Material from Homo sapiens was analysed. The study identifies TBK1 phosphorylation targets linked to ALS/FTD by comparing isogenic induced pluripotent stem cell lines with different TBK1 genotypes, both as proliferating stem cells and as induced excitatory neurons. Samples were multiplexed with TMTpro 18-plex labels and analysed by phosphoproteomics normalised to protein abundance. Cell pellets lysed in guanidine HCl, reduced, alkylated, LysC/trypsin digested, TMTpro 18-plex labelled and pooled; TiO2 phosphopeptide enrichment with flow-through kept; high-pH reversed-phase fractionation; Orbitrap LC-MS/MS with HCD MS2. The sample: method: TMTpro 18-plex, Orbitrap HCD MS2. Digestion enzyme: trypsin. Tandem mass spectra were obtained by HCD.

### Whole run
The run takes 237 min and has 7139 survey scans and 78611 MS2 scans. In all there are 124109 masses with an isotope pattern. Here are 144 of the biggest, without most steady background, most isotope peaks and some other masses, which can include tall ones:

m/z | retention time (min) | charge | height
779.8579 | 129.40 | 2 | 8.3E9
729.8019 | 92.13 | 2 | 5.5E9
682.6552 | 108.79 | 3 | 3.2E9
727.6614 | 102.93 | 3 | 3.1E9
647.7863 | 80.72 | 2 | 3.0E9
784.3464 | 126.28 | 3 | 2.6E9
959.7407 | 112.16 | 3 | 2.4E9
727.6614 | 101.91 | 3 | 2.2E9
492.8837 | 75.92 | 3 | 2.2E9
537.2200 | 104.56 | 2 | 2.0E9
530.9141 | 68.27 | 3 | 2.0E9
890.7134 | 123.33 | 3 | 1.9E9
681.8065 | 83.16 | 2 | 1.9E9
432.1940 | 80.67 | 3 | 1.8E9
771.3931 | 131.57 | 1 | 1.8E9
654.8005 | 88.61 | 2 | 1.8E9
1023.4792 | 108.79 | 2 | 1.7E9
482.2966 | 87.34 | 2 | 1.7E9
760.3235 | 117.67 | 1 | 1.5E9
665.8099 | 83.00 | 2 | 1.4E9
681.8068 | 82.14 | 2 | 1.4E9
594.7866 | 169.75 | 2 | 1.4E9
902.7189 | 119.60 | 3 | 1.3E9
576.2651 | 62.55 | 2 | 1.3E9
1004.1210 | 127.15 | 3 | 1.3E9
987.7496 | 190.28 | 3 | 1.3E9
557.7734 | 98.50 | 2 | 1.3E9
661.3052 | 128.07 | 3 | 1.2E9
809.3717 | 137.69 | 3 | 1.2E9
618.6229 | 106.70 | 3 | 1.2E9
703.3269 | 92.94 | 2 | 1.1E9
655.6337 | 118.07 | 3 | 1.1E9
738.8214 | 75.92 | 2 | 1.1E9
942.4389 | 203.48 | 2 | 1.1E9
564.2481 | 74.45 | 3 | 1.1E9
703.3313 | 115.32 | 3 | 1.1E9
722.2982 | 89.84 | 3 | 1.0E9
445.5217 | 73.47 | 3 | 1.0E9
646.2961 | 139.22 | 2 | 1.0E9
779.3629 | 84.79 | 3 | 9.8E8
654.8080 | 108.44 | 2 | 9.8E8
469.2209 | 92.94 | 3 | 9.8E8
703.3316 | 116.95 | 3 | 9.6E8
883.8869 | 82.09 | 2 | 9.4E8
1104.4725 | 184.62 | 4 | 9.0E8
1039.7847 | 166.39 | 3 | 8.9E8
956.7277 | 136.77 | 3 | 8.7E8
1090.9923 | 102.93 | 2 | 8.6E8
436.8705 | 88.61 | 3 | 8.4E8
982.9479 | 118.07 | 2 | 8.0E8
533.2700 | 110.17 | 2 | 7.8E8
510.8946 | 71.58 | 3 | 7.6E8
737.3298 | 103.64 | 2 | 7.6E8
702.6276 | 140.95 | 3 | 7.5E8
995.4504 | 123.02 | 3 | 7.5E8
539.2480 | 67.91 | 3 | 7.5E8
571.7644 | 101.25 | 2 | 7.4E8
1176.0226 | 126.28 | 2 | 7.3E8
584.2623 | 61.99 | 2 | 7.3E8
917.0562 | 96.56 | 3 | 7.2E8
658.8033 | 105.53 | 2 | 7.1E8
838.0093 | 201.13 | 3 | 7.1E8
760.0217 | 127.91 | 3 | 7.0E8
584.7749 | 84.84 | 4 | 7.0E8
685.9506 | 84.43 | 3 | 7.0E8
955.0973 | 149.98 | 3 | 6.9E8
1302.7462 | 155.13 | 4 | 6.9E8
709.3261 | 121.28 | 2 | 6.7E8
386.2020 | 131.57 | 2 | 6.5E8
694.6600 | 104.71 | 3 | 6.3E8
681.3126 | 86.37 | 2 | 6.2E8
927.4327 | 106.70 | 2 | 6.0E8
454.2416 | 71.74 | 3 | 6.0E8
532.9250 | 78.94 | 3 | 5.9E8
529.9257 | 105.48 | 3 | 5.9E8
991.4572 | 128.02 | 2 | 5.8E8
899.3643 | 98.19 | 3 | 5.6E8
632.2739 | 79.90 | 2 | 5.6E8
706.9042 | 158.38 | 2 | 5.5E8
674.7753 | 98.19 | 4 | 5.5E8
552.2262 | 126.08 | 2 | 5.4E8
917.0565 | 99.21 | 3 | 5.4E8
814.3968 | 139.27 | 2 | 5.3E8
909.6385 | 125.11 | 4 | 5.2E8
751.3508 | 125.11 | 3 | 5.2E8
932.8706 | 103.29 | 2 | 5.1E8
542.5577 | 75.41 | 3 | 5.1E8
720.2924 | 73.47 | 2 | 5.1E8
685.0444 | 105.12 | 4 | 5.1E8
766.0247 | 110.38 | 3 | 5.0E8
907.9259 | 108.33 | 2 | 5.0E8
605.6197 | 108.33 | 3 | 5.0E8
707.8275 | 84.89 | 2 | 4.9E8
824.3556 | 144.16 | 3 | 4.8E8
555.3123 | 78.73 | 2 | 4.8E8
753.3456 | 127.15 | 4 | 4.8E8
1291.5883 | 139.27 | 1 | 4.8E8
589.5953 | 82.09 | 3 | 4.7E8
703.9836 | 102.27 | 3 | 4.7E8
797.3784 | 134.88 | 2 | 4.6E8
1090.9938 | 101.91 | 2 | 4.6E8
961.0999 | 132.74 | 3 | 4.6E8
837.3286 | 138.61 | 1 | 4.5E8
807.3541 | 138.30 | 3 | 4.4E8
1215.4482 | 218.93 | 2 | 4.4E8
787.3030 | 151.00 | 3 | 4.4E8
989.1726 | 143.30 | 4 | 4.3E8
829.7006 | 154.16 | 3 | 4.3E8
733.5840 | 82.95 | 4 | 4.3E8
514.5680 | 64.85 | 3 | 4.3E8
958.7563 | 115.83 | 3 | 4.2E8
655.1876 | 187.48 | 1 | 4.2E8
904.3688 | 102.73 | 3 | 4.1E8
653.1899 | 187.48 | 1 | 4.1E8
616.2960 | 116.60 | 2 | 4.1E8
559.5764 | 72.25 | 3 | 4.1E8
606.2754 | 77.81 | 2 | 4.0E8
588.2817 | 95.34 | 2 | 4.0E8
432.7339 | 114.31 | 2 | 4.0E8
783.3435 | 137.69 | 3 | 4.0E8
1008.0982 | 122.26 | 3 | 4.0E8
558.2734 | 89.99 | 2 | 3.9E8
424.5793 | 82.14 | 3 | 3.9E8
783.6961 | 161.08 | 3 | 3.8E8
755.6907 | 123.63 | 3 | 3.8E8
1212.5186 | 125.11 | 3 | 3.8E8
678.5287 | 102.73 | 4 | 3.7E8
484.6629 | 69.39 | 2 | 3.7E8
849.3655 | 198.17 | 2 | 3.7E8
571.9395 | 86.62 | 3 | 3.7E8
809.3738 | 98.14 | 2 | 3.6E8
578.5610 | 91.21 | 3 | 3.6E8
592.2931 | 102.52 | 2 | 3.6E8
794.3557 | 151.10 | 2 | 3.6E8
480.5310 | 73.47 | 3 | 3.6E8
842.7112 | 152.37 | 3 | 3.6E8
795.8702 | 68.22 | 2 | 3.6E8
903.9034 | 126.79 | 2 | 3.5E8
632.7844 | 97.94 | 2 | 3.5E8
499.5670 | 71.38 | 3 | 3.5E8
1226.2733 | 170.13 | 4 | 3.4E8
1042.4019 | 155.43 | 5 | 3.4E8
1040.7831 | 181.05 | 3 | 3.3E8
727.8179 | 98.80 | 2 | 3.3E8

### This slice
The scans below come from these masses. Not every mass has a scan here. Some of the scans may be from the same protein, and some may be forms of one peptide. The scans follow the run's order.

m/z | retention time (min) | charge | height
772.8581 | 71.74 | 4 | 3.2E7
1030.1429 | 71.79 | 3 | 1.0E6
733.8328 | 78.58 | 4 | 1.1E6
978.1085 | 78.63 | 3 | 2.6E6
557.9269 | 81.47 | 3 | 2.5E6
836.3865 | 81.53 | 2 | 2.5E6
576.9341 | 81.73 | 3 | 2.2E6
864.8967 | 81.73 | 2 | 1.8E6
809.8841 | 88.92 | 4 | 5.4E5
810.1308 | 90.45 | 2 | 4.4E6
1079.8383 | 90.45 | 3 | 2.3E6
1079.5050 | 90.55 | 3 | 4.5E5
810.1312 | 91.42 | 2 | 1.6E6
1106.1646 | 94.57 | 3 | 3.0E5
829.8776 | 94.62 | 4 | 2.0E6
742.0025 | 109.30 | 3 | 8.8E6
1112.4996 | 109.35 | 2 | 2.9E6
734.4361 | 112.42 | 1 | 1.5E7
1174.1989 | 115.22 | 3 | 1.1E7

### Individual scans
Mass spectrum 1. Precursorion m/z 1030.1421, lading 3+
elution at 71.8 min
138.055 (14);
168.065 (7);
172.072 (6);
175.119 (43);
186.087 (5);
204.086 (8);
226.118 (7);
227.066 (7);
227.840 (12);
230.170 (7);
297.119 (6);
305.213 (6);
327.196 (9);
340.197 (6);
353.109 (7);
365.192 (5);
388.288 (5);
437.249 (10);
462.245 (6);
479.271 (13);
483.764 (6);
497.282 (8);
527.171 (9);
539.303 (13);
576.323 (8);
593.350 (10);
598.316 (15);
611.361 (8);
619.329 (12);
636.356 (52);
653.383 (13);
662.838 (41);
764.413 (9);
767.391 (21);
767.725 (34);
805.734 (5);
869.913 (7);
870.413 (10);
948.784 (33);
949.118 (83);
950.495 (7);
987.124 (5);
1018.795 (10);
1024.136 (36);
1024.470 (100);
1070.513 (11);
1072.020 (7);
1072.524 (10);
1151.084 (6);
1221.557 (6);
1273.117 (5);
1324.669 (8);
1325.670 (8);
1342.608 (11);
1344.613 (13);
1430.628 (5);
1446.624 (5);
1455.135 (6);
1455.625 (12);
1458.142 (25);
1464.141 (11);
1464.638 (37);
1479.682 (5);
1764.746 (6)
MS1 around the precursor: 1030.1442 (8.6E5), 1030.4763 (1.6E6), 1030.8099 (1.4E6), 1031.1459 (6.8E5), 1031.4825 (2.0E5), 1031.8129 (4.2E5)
Sequences that fit: {"EDGNEEDK[+304.2071]ENQGDETQGQQPPQRR": 0.90}
Ion assignments:
m/z 172.072: GN internal
m/z 175.119: y1
m/z 186.087: QG internal
m/z 226.118: QP internal
m/z 227.066: b2-H2O
m/z 305.213: intact tag
m/z 327.196: y5(2+)
m/z 479.271: PPQR internal
m/z 483.764: y8(2+)
m/z 527.171: b5-H2O
m/z 539.303: y4-NH3
m/z 598.316: y10(2+)
m/z 636.356: y5-NH3
m/z 653.383: y5
m/z 662.838: y11(2+)
m/z 764.413: y6-NH3
m/z 869.913: y15(2+)
m/z 870.413: y15(2+) iso1
m/z 948.784: y22(3+)
m/z 949.118: y22(3+) iso1
m/z 987.124: y23(3+)
m/z 1024.136: prec-H2O(3+)
m/z 1024.470: prec-NH3(3+)
m/z 1221.557: b8
m/z 1324.669: y11
m/z 1325.670: y11 iso1
m/z 1446.624: b10-H2O
m/z 1464.638: b10
m/z 1479.682: y13-NH3
m/z 1764.746: b13

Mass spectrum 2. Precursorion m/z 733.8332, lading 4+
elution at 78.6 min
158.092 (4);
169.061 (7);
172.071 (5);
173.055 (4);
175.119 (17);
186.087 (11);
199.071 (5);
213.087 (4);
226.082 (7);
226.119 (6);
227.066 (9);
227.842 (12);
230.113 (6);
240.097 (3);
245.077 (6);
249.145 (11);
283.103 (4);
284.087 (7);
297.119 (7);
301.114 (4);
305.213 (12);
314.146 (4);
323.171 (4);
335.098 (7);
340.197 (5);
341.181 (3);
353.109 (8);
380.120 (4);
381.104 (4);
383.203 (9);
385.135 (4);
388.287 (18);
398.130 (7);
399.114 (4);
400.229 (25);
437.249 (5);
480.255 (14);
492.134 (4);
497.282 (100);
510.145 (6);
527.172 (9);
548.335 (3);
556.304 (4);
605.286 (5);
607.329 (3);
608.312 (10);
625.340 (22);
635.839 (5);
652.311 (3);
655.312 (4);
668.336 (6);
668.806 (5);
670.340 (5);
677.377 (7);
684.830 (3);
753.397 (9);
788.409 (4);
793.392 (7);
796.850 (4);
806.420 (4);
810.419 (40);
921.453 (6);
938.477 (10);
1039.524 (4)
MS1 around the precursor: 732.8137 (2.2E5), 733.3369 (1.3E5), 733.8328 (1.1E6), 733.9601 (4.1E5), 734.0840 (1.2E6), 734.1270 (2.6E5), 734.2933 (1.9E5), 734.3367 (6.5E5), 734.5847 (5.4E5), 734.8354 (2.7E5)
Relative to scan 1, the neutral mass is about 156.10 Da lighter. Shared peaks include that scan's y1. Shifted by that mass, divided by the ion's charge: scan 1's y5 to 497.282 (y4 here), y5(2+) to 249.145 (y4(2+) here).
Sequences that fit: {"EDGNEEDK[+304.2071]ENQGDETQGQQPPQR": 0.90}
Ion assignments:
m/z 158.092: y1-NH3
m/z 172.071: GN internal
m/z 173.055: DG internal
m/z 175.119: y1
m/z 186.087: QG internal
m/z 226.119: QP internal
m/z 227.066: b2-H2O
m/z 230.113: TQ internal
m/z 245.077: b2
m/z 249.145: y4(2+)
m/z 283.103: GNE-H2O internal
m/z 284.087: b3-H2O
m/z 301.114: GNE internal
m/z 305.213: intact tag
m/z 314.146: QGQ internal
m/z 323.171: QPP internal
m/z 383.203: y3-NH3
m/z 398.130: b4-H2O
m/z 399.114: b4-NH3
m/z 400.229: y3
m/z 480.255: y4-NH3
m/z 497.282: y4
m/z 527.172: b5-H2O
m/z 548.335: DK[+304.2071] internal
m/z 608.312: y5-NH3
m/z 625.340: y5
m/z 677.377: EDK[+304.2071] internal
m/z 753.397: y6
m/z 793.392: y7-NH3
m/z 796.850: b11(2+)
m/z 806.420: EEDK[+304.2071] internal
m/z 810.419: y7
m/z 921.453: y8-NH3
m/z 938.477: y8
m/z 1039.524: y9

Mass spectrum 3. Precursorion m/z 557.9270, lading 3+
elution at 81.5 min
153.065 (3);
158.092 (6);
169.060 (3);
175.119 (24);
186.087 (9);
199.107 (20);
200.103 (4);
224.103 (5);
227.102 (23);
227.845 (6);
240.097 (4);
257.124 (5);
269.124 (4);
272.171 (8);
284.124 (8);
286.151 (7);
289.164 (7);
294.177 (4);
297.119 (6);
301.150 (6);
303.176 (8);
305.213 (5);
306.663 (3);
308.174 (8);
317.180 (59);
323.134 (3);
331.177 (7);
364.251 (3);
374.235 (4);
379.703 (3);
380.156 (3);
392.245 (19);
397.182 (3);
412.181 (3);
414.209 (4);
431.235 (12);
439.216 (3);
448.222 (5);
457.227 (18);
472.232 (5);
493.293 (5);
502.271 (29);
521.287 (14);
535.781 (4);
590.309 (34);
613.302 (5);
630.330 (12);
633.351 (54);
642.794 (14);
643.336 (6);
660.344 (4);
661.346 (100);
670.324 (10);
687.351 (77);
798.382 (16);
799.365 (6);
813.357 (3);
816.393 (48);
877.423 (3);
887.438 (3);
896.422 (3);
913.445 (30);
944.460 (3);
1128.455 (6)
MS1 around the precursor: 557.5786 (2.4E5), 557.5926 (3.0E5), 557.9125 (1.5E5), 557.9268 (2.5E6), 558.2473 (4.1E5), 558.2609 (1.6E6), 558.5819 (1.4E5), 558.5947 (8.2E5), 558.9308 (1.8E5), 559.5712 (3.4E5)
Sequences that fit: {"[+304.2071]-SES[+79.9663]APEGQAQQR": 0.99}
Ion assignments:
m/z 158.092: y1-NH3
m/z 175.119: y1
m/z 186.087: GQ internal
m/z 199.107: PE-CO internal
m/z 200.103: QA internal
m/z 227.102: PE internal
m/z 257.124: QQ internal
m/z 284.124: PEG internal
m/z 286.151: y2-NH3
m/z 303.176: y2
m/z 305.213: intact tag
m/z 364.251: a1
m/z 392.245: b1
m/z 412.181: PEGQ internal
m/z 414.209: y3-NH3
m/z 431.235: y3
m/z 448.222: y8-H2O(2+)
m/z 457.227: y8(2+)
m/z 493.293: a2
m/z 502.271: y4
m/z 521.287: b2
m/z 590.309: b3-H3PO4
m/z 613.302: y5-NH3
m/z 630.330: y5
m/z 661.346: b4-H3PO4
m/z 670.324: y6-NH3
m/z 687.351: y6
m/z 798.382: y7-H2O
m/z 799.365: y7-NH3
m/z 816.393: y7
m/z 887.438: b6-H3PO4
m/z 896.422: y8-NH3
m/z 913.445: y8
m/z 944.460: b7-H3PO4

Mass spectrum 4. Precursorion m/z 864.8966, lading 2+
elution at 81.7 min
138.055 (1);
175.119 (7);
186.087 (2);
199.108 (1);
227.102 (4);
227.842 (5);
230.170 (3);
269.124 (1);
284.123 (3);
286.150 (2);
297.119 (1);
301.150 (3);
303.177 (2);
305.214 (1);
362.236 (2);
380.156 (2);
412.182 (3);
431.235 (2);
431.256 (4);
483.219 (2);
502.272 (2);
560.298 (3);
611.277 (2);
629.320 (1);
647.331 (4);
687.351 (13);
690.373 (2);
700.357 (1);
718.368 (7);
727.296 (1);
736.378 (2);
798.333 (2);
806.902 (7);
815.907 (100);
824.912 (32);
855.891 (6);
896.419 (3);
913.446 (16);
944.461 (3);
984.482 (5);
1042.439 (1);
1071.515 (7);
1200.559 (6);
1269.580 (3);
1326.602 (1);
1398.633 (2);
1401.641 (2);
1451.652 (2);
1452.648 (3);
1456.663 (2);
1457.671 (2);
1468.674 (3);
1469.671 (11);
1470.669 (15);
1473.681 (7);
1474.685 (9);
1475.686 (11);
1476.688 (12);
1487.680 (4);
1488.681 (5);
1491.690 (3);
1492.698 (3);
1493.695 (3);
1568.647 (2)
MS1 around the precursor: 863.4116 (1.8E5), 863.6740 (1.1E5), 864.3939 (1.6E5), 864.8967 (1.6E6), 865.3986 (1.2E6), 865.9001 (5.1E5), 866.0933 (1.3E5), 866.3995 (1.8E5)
Relative to scan 3, the neutral mass is about 57.02 Da heavier. Recurring here: scan 3's y1, y2, y3, y4, y6 and y8.
Sequences that fit: {"[+304.2071]-GS[+79.9663]ESAPEGQAQQR": 0.99}
Ion assignments:
m/z 175.119: y1
m/z 186.087: GQ internal
m/z 199.108: PE-CO internal
m/z 227.102: PE internal
m/z 284.123: PEG internal
m/z 286.150: y2-NH3
m/z 303.177: y2
m/z 305.214: intact tag
m/z 362.236: b1
m/z 412.182: PEGQ internal
m/z 431.235: y3
m/z 431.256: b2-H3PO4
m/z 483.219: PEGQA internal
m/z 502.272: y4
m/z 560.298: b3-H3PO4
m/z 611.277: PEGQAQ internal
m/z 647.331: b4-H3PO4
m/z 687.351: y6
m/z 718.368: b5-H3PO4
m/z 727.296: b4-H2O
m/z 798.333: b5-H2O
m/z 815.907: prec-H3PO4(2+)
m/z 855.891: prec-H2O(2+)
m/z 896.419: y8-NH3
m/z 913.446: y8
m/z 944.461: b7-H3PO4
m/z 984.482: y9
m/z 1042.439: b7
m/z 1071.515: y10
m/z 1200.559: y11
m/z 1269.580: y12-H3PO4

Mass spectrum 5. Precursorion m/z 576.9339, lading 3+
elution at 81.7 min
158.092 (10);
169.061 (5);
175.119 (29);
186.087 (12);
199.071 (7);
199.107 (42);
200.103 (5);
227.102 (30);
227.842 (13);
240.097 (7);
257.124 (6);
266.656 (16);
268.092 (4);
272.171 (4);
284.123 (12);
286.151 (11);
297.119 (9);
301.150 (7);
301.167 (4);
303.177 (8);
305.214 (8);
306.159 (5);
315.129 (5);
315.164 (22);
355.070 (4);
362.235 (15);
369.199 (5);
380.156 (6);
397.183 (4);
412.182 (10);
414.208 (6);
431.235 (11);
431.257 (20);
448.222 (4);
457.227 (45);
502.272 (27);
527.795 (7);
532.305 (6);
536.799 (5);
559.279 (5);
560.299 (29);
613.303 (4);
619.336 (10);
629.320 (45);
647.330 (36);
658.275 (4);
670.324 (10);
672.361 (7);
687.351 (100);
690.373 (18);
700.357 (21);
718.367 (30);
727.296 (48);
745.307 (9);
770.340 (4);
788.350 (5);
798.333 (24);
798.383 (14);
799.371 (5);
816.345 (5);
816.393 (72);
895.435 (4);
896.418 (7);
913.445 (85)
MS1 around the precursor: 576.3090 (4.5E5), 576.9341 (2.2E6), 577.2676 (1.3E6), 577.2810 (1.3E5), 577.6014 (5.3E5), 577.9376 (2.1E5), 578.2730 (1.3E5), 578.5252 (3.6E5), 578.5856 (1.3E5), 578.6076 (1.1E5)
The same neutral mass as scan 4, in a different charge state and at about the same time. The peaks in common include that scan's b1, y1, y2, y3, y4, y6 and y8.
Sequences that fit: {"[+304.2071]-GS[+79.9663]ESAPEGQAQQR": 0.99}
Ion assignments:
m/z 158.092: y1-NH3
m/z 175.119: y1
m/z 186.087: GQ internal
m/z 199.107: PE-CO internal
m/z 200.103: QA internal
m/z 227.102: PE internal
m/z 257.124: QQ internal
m/z 284.123: PEG internal
m/z 286.151: y2-NH3
m/z 297.119: EGQ-H2O internal
m/z 303.177: y2
m/z 305.214: intact tag
m/z 315.129: EGQ internal
m/z 362.235: b1
m/z 412.182: PEGQ internal
m/z 414.208: y3-NH3
m/z 431.235: y3
m/z 431.257: b2-H3PO4
m/z 448.222: y8-H2O(2+)
m/z 457.227: y8(2+)
m/z 502.272: y4
m/z 560.299: b3-H3PO4
m/z 613.303: y5-NH3
m/z 647.330: b4-H3PO4
m/z 658.275: b3
m/z 670.324: y6-NH3
m/z 687.351: y6
m/z 718.367: b5-H3PO4
m/z 727.296: b4-H2O
m/z 745.307: b4
m/z 788.350: a5
m/z 798.333: b5-H2O
m/z 798.383: y7-H2O
m/z 799.371: y7-NH3
m/z 816.345: b5
m/z 816.393: y7
m/z 895.435: y8-H2O
m/z 896.418: y8-NH3
m/z 913.445: y8

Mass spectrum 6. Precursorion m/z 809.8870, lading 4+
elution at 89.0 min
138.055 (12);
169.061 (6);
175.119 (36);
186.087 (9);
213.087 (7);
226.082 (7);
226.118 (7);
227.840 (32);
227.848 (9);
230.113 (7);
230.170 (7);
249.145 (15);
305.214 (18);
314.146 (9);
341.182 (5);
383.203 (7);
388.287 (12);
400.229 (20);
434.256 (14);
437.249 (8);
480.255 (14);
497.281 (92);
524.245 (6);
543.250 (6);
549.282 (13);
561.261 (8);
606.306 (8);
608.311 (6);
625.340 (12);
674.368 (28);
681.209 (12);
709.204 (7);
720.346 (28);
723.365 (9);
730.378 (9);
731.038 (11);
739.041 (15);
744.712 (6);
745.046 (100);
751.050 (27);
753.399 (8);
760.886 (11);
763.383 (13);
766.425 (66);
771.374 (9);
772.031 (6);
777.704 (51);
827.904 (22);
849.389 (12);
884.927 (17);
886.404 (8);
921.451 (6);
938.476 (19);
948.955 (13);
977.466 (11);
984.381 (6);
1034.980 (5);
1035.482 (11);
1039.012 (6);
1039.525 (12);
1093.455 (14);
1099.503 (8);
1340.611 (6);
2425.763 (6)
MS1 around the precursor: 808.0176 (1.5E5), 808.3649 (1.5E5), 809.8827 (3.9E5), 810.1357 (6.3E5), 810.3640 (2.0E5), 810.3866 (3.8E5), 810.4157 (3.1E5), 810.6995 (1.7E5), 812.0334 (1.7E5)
Against scan 2, this peptide measures about 304.22 Da heavier. The peaks in common include that scan's y1, y3, y4, y4(2+), y5, y6, y8 and y9. Moved by the same mass, divided by the ion's charge: that scan's b2 to 549.282, b11(2+) to 948.955.
Sequences that fit: {"[+304.2071]-EDGNEEDK[+304.2071]ENQGDETQGQQPPQR": 0.99}
Ion assignments:
m/z 175.119: y1
m/z 186.087: QG internal
m/z 226.118: QP internal
m/z 230.113: TQ internal
m/z 249.145: y4(2+)
m/z 305.214: intact tag
m/z 314.146: QGQ internal
m/z 383.203: y3-NH3
m/z 400.229: y3
m/z 434.256: b1
m/z 480.255: y4-NH3
m/z 497.281: y4
m/z 549.282: b2
m/z 606.306: b3
m/z 608.311: y5-NH3
m/z 625.340: y5
m/z 720.346: b4
m/z 753.399: y6
m/z 763.383: b8(2+)
m/z 827.904: b9(2+)
m/z 849.389: b5
m/z 884.927: b10(2+)
m/z 921.451: y8-NH3
m/z 938.476: y8
m/z 948.955: b11(2+)
m/z 977.466: b12(2+)
m/z 1034.980: b13(2+)
m/z 1035.482: b13(2+) iso1
m/z 1039.525: y9
m/z 1093.455: b7
m/z 1099.503: b14(2+)
m/z 1340.611: y12

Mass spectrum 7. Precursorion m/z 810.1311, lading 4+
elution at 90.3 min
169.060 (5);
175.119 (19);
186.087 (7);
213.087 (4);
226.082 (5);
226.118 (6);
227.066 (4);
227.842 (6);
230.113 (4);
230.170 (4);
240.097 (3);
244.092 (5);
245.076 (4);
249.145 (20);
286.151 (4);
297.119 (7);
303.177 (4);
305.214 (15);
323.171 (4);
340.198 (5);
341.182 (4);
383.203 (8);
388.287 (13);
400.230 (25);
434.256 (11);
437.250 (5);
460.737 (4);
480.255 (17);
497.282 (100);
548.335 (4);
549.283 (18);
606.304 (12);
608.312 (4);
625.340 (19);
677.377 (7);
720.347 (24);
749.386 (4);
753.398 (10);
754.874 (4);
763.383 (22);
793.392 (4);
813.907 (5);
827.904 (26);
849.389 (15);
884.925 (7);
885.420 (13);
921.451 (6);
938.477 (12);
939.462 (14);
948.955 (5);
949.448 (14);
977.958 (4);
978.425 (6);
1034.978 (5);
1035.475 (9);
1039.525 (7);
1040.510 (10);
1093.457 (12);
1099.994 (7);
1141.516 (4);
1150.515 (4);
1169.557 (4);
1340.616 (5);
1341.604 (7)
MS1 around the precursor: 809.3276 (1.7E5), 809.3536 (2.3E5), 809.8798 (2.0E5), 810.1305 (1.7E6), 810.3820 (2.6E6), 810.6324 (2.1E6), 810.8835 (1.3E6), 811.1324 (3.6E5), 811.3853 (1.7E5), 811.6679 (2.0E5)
Relative to scan 6, the neutral mass is about 0.98 Da heavier. Shared peaks include that scan's y3, y4, y4(2+), y5, y6, y8, y9 and y12. Moved by the same mass, divided by the ion's charge: that scan's b10(2+) to 885.420, b11(2+) to 949.448, b12(2+) to 977.958, b13(2+) to 1035.475, b14(2+) to 1099.994.
Sequences that fit: {"[+304.2071]-EDGNEEDK[+304.2071]EN[+0.9840]QGDETQGQQPPQR": 0.75, "[+304.2071]-EDGNEEDK[+304.2071]ENQ[+0.9840]GDETQGQQPPQR": 0.20}
Too few site-determining ions to place the modification firmly.
Ion assignments (top candidate):
m/z 175.119: y1
m/z 186.087: QG internal
m/z 226.082: NE-H2O internal
m/z 226.118: QP internal
m/z 227.066: ED-H2O internal
m/z 230.113: TQ internal
m/z 244.092: NE internal
m/z 245.076: ED internal
m/z 249.145: y4(2+)
m/z 286.151: y2-NH3
m/z 303.177: y2
m/z 305.214: intact tag
m/z 323.171: QPP internal
m/z 383.203: y3-NH3
m/z 400.230: y3
m/z 434.256: b1
m/z 480.255: y4-NH3
m/z 497.282: y4
m/z 548.335: DK[+304.2071] internal
m/z 549.283: b2
m/z 606.304: b3
m/z 608.312: y5-NH3
m/z 625.340: y5
m/z 677.377: EDK[+304.2071] internal
m/z 720.347: b4
m/z 753.398: y6
m/z 754.874: b8-NH3(2+)
m/z 763.383: b8(2+)
m/z 793.392: y7-NH3
m/z 827.904: b9(2+)
m/z 849.389: b5
m/z 885.420: b10(2+)
m/z 921.451: y8-NH3
m/z 938.477: y8
m/z 949.448: b11(2+)
m/z 977.958: b12(2+)
m/z 978.425: b6
m/z 1035.475: b13(2+)
m/z 1039.525: y9
m/z 1093.457: b7
m/z 1099.994: b14(2+)
m/z 1141.516: b15-H2O(2+)
m/z 1150.515: b15(2+)
m/z 1340.616: y12

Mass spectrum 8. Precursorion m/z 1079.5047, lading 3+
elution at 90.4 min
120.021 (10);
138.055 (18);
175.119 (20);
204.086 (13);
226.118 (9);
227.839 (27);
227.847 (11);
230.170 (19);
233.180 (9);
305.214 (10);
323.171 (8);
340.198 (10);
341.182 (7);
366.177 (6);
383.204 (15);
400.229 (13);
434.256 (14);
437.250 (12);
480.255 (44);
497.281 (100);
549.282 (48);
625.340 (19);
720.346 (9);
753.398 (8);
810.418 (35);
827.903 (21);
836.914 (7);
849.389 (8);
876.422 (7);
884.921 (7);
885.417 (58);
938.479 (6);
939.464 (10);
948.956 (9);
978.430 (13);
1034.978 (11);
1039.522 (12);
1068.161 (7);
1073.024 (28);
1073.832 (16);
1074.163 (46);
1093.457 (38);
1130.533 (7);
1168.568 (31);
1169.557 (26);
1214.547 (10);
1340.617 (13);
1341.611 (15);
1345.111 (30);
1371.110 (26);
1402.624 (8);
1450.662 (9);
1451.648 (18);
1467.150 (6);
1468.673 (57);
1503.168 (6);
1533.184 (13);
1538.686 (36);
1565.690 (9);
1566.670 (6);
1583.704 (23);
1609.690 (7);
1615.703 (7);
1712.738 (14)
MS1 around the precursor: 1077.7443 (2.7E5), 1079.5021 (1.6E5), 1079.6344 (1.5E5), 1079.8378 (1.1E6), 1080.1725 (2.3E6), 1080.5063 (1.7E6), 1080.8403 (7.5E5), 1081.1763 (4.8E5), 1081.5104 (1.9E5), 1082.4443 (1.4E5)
Same neutral mass as scan 6, in a different charge state. The peaks in common include that scan's y1, y3, y4, y5, y6, y8, y9 and y12.
Sequences that fit: {"[+304.2071]-EDGNEEDK[+304.2071]ENQGDETQGQQPPQR": 0.90}
Ion assignments:
m/z 175.119: y1
m/z 226.118: QP internal
m/z 305.214: intact tag
m/z 323.171: QPP internal
m/z 383.204: y3-NH3
m/z 400.229: y3
m/z 434.256: b1
m/z 480.255: y4-NH3
m/z 497.281: y4
m/z 549.282: b2
m/z 625.340: y5
m/z 720.346: b4
m/z 753.398: y6
m/z 810.418: y7
m/z 827.903: b9(2+)
m/z 849.389: b5
m/z 884.921: b10(2+)
m/z 938.479: y8
m/z 948.956: b11(2+)
m/z 978.430: b6
m/z 1034.978: b13(2+)
m/z 1039.522: y9
m/z 1073.832: prec-NH3(3+)
m/z 1074.163: prec-NH3(3+) iso1
m/z 1093.457: b7
m/z 1168.568: y10
m/z 1340.617: y12
m/z 1341.611: y12 iso1
m/z 1450.662: y13-H2O
m/z 1451.648: y13-NH3
m/z 1468.673: y13
m/z 1565.690: y14-NH3

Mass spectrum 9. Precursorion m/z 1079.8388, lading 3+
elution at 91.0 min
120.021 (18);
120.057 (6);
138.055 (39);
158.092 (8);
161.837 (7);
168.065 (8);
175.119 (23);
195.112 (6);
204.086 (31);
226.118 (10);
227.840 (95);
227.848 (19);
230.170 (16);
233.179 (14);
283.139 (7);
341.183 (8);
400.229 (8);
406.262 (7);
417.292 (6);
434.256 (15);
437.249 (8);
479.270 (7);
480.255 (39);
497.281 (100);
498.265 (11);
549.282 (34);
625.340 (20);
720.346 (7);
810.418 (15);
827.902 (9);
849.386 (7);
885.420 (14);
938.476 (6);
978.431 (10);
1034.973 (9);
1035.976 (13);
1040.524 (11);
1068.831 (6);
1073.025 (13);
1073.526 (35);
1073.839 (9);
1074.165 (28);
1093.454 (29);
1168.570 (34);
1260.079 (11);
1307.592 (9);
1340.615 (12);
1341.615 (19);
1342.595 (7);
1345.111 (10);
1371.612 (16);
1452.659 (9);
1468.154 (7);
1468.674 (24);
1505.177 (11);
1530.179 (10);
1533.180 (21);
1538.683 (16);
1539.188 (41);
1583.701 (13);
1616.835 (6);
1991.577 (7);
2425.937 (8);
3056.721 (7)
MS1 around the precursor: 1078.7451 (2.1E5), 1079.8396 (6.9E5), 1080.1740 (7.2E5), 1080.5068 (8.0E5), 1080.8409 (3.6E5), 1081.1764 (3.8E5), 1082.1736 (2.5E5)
Relative to scan 6, this peptide measures about 0.98 Da heavier. Recurring here: that scan's b7, b9(2+), y1, y3, y4, y5, y8 and y12. Shifted by that mass, divided by the ion's charge: that scan's b10(2+) to 885.420.
Sequences that fit: {"[+304.2071]-EDGNEEDK[+304.2071]EN[+0.9840]QGDETQGQQPPQR": 0.99}
Ion assignments:
m/z 158.092: y1-NH3
m/z 175.119: y1
m/z 195.112: PP internal
m/z 226.118: QP internal
m/z 400.229: y3
m/z 406.262: a1
m/z 434.256: b1
m/z 479.270: y4-H2O
m/z 480.255: y4-NH3
m/z 497.281: y4
m/z 549.282: b2
m/z 625.340: y5
m/z 720.346: b4
m/z 810.418: y7
m/z 827.902: b9(2+)
m/z 849.386: b5
m/z 885.420: b10(2+)
m/z 938.476: y8
m/z 978.431: b6
m/z 1073.025: y16(2+)
m/z 1073.839: prec-H2O(3+)
m/z 1074.165: prec-NH3(3+)
m/z 1093.454: b7
m/z 1168.570: y10
m/z 1307.592: y20-H2O(2+)
m/z 1340.615: y12
m/z 1341.615: y12 iso1
m/z 1345.111: y21(2+)
m/z 1468.154: b21(2+)
m/z 1468.674: y13
m/z 1583.701: y14

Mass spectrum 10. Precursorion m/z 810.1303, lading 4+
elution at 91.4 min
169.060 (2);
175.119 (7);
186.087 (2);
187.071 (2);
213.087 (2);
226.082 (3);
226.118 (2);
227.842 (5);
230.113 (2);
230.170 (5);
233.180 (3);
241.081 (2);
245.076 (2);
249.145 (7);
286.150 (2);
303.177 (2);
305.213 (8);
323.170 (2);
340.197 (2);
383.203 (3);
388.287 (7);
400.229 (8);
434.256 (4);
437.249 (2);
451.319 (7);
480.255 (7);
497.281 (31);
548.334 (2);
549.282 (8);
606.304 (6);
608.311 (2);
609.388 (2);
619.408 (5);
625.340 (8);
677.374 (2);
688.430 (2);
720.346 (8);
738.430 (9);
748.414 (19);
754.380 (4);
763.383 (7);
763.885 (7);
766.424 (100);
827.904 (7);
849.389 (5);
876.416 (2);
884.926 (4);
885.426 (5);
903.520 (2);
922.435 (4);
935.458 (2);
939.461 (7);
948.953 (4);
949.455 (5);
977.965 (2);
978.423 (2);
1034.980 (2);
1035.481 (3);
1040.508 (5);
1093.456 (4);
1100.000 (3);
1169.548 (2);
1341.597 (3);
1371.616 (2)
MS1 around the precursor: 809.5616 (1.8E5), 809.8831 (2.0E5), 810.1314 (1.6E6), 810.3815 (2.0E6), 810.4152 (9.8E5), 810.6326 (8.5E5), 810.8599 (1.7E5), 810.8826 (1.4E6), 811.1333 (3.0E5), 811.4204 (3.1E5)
The same neutral mass as scan 9, in a different charge state and at about the same time. A modification may sit on another residue here, which would move the fragments between the two sites. Recurring here: that scan's b5, b6, b7, b9(2+), y1, y3, y4 and y5.
Sequences that fit: {"[+304.2071]-EDGNEEDK[+304.2071]ENQGDETQGQ[+0.9840]QPPQR": 0.95}
Ion assignments:
m/z 175.119: y1
m/z 186.087: QG internal
m/z 187.071: GQ[+0.9840] internal
m/z 226.118: QP internal
m/z 230.113: TQ internal
m/z 245.076: ED internal
m/z 249.145: y4(2+)
m/z 286.150: y2-NH3
m/z 303.177: y2
m/z 305.213: intact tag
m/z 323.170: QPP internal
m/z 383.203: y3-NH3
m/z 400.229: y3
m/z 434.256: b1
m/z 480.255: y4-NH3
m/z 497.281: y4
m/z 548.334: DK[+304.2071] internal
m/z 549.282: b2
m/z 606.304: b3
m/z 608.311: y5-NH3
m/z 625.340: y5
m/z 677.374: EDK[+304.2071] internal
m/z 720.346: b4
m/z 754.380: y6
m/z 763.383: b8(2+)
m/z 763.885: b8(2+) iso1
m/z 827.904: b9(2+)
m/z 849.389: b5
m/z 876.416: b10-NH3(2+)
m/z 884.926: b10(2+)
m/z 885.426: b10(2+) iso1
m/z 922.435: y8-NH3
m/z 939.461: y8
m/z 948.953: b11(2+)
m/z 949.455: b11(2+) iso1
m/z 978.423: b6
m/z 1034.980: b13(2+)
m/z 1035.481: b13(2+) iso1
m/z 1040.508: y9
m/z 1093.456: b7
m/z 1169.548: y10
m/z 1341.597: y12

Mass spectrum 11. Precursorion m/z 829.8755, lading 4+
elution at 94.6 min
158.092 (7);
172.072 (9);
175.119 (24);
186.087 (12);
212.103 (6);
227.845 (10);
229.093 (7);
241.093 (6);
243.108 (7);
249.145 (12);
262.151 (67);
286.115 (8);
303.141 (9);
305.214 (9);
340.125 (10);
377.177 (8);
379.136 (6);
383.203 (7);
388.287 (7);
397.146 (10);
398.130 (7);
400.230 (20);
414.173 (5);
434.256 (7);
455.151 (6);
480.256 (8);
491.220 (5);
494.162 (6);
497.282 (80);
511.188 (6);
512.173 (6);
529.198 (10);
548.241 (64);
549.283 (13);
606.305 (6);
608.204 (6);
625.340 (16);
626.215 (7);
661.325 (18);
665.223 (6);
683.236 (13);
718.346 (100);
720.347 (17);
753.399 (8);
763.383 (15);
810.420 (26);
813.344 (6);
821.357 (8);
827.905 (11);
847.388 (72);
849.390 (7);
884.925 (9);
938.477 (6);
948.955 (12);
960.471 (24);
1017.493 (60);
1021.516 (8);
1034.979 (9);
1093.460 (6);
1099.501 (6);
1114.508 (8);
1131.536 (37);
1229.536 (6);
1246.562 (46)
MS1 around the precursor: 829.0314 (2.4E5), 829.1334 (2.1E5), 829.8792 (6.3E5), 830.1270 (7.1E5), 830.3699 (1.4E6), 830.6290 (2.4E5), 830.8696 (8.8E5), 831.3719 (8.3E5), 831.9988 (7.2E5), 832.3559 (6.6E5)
Relative to scan 6, this peptide measures about 79.95 Da heavier. Shared peaks include scan 6's b14(2+), y1, y3, y4, y4(2+), y5, y6 and y8.
Sequences that fit: {"[+304.2071]-EDGNEEDK[+304.2071]ENQGDET[+79.9663]QGQQPPQR": 0.99}
Ion assignments:
m/z 158.092: y1-NH3
m/z 175.119: y1
m/z 249.145: y4(2+)
m/z 305.214: intact tag
m/z 383.203: y3-NH3
m/z 400.230: y3
m/z 434.256: b1
m/z 480.256: y4-NH3
m/z 497.282: y4
m/z 549.283: b2
m/z 606.305: b3
m/z 625.340: y5
m/z 720.347: b4
m/z 753.399: y6
m/z 763.383: b8(2+)
m/z 810.420: y7
m/z 827.905: b9(2+)
m/z 849.390: b5
m/z 884.925: b10(2+)
m/z 938.477: y8
m/z 948.955: b11(2+)
m/z 1021.516: y9-H3PO4
m/z 1034.979: b13(2+)
m/z 1093.460: b7
m/z 1099.501: b14(2+)

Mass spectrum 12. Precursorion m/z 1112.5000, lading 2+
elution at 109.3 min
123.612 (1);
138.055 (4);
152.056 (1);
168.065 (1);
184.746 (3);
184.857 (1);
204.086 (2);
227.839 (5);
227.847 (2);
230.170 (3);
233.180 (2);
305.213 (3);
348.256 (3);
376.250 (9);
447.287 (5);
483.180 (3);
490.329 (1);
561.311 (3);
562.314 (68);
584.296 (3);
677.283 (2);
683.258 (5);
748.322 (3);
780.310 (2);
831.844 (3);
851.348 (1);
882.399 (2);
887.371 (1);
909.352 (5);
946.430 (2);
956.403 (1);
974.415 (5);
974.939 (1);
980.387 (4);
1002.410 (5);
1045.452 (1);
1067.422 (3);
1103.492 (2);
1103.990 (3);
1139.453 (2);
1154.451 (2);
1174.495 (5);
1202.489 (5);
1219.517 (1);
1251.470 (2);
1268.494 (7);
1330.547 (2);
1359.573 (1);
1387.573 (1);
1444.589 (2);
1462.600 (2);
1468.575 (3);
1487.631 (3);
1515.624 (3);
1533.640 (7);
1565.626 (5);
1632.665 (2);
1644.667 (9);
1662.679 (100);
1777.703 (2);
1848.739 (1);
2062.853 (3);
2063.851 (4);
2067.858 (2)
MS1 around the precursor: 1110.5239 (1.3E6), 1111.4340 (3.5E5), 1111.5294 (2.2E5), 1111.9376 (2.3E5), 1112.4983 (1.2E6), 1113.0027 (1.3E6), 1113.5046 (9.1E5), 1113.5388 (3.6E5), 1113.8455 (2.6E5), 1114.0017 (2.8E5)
Sequences that fit: {"[+304.2071]-AADPPAENSSAPEAEQGGAE with a sodium ion in place of a proton (+21.982 Da) (unlocalised)": 0.90}
Ion assignments:
m/z 305.213: intact tag
m/z 348.256: a1
m/z 376.250: b1
m/z 447.287: b2
m/z 562.314: b3
m/z 683.258: y7
m/z 909.352: y9
m/z 980.387: y10
m/z 1067.422: y11
m/z 1103.492: prec-H2O(2+)
m/z 1103.990: prec-NH3(2+)
m/z 1154.451: y12
m/z 1251.470: y13-NH3
m/z 1268.494: y13
m/z 1468.575: y15
m/z 1565.626: y16
m/z 1644.667: y17-H2O
m/z 1662.679: y17
m/z 1777.703: y18
m/z 1848.739: y19

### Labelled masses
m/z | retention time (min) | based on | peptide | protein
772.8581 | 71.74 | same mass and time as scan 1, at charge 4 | EDGNEEDK[+304.2071]ENQGDETQGQQPPQRR | YBX1
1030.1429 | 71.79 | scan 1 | EDGNEEDK[+304.2071]ENQGDETQGQQPPQRR | YBX1
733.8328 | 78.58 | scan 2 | EDGNEEDK[+304.2071]ENQGDETQGQQPPQR | YBX1
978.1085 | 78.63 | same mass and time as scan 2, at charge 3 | EDGNEEDK[+304.2071]ENQGDETQGQQPPQR | YBX1
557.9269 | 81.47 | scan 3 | [+304.2071]-SES[+79.9663]APEGQAQQR | YBX1
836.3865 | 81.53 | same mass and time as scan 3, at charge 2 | [+304.2071]-SES[+79.9663]APEGQAQQR | YBX1
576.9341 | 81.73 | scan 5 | [+304.2071]-GS[+79.9663]ESAPEGQAQQR | YBX1
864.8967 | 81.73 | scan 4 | [+304.2071]-GS[+79.9663]ESAPEGQAQQR | YBX1
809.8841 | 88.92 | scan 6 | [+304.2071]-EDGNEEDK[+304.2071]ENQGDETQGQQPPQR | YBX1
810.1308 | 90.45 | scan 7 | [+304.2071]-EDGNEEDK[+304.2071]EN[+0.9840]QGDETQGQQPPQR (site uncertain) | YBX1
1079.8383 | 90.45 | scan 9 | [+304.2071]-EDGNEEDK[+304.2071]EN[+0.9840]QGDETQGQQPPQR | YBX1
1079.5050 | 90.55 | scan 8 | [+304.2071]-EDGNEEDK[+304.2071]ENQGDETQGQQPPQR | YBX1
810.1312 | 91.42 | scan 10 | [+304.2071]-EDGNEEDK[+304.2071]ENQGDETQGQ[+0.9840]QPPQR | YBX1
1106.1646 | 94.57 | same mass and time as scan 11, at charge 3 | [+304.2071]-EDGNEEDK[+304.2071]ENQGDET[+79.9663]QGQQPPQR | YBX1
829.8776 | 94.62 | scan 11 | [+304.2071]-EDGNEEDK[+304.2071]ENQGDET[+79.9663]QGQQPPQR | YBX1
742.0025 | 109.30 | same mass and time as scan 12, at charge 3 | [+304.2071]-AADPPAENSSAPEAEQGGAE, carrying a sodium ion in place of a proton (+21.982 Da) at an undetermined site | YBX1
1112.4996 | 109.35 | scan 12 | [+304.2071]-AADPPAENSSAPEAEQGGAE, carrying a sodium ion in place of a proton (+21.982 Da) at an undetermined site | YBX1
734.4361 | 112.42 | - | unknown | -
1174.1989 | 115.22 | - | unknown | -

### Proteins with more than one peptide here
- Scans 1, 2, 3, 4, 5, 6, 7, 8, 9, 10, 11 and 12: 5 peptides of Y-box-binding protein 1 (YBX1, P67809). These scans cover residues 173-185, 257-280 and 305-324 of its 324 residues.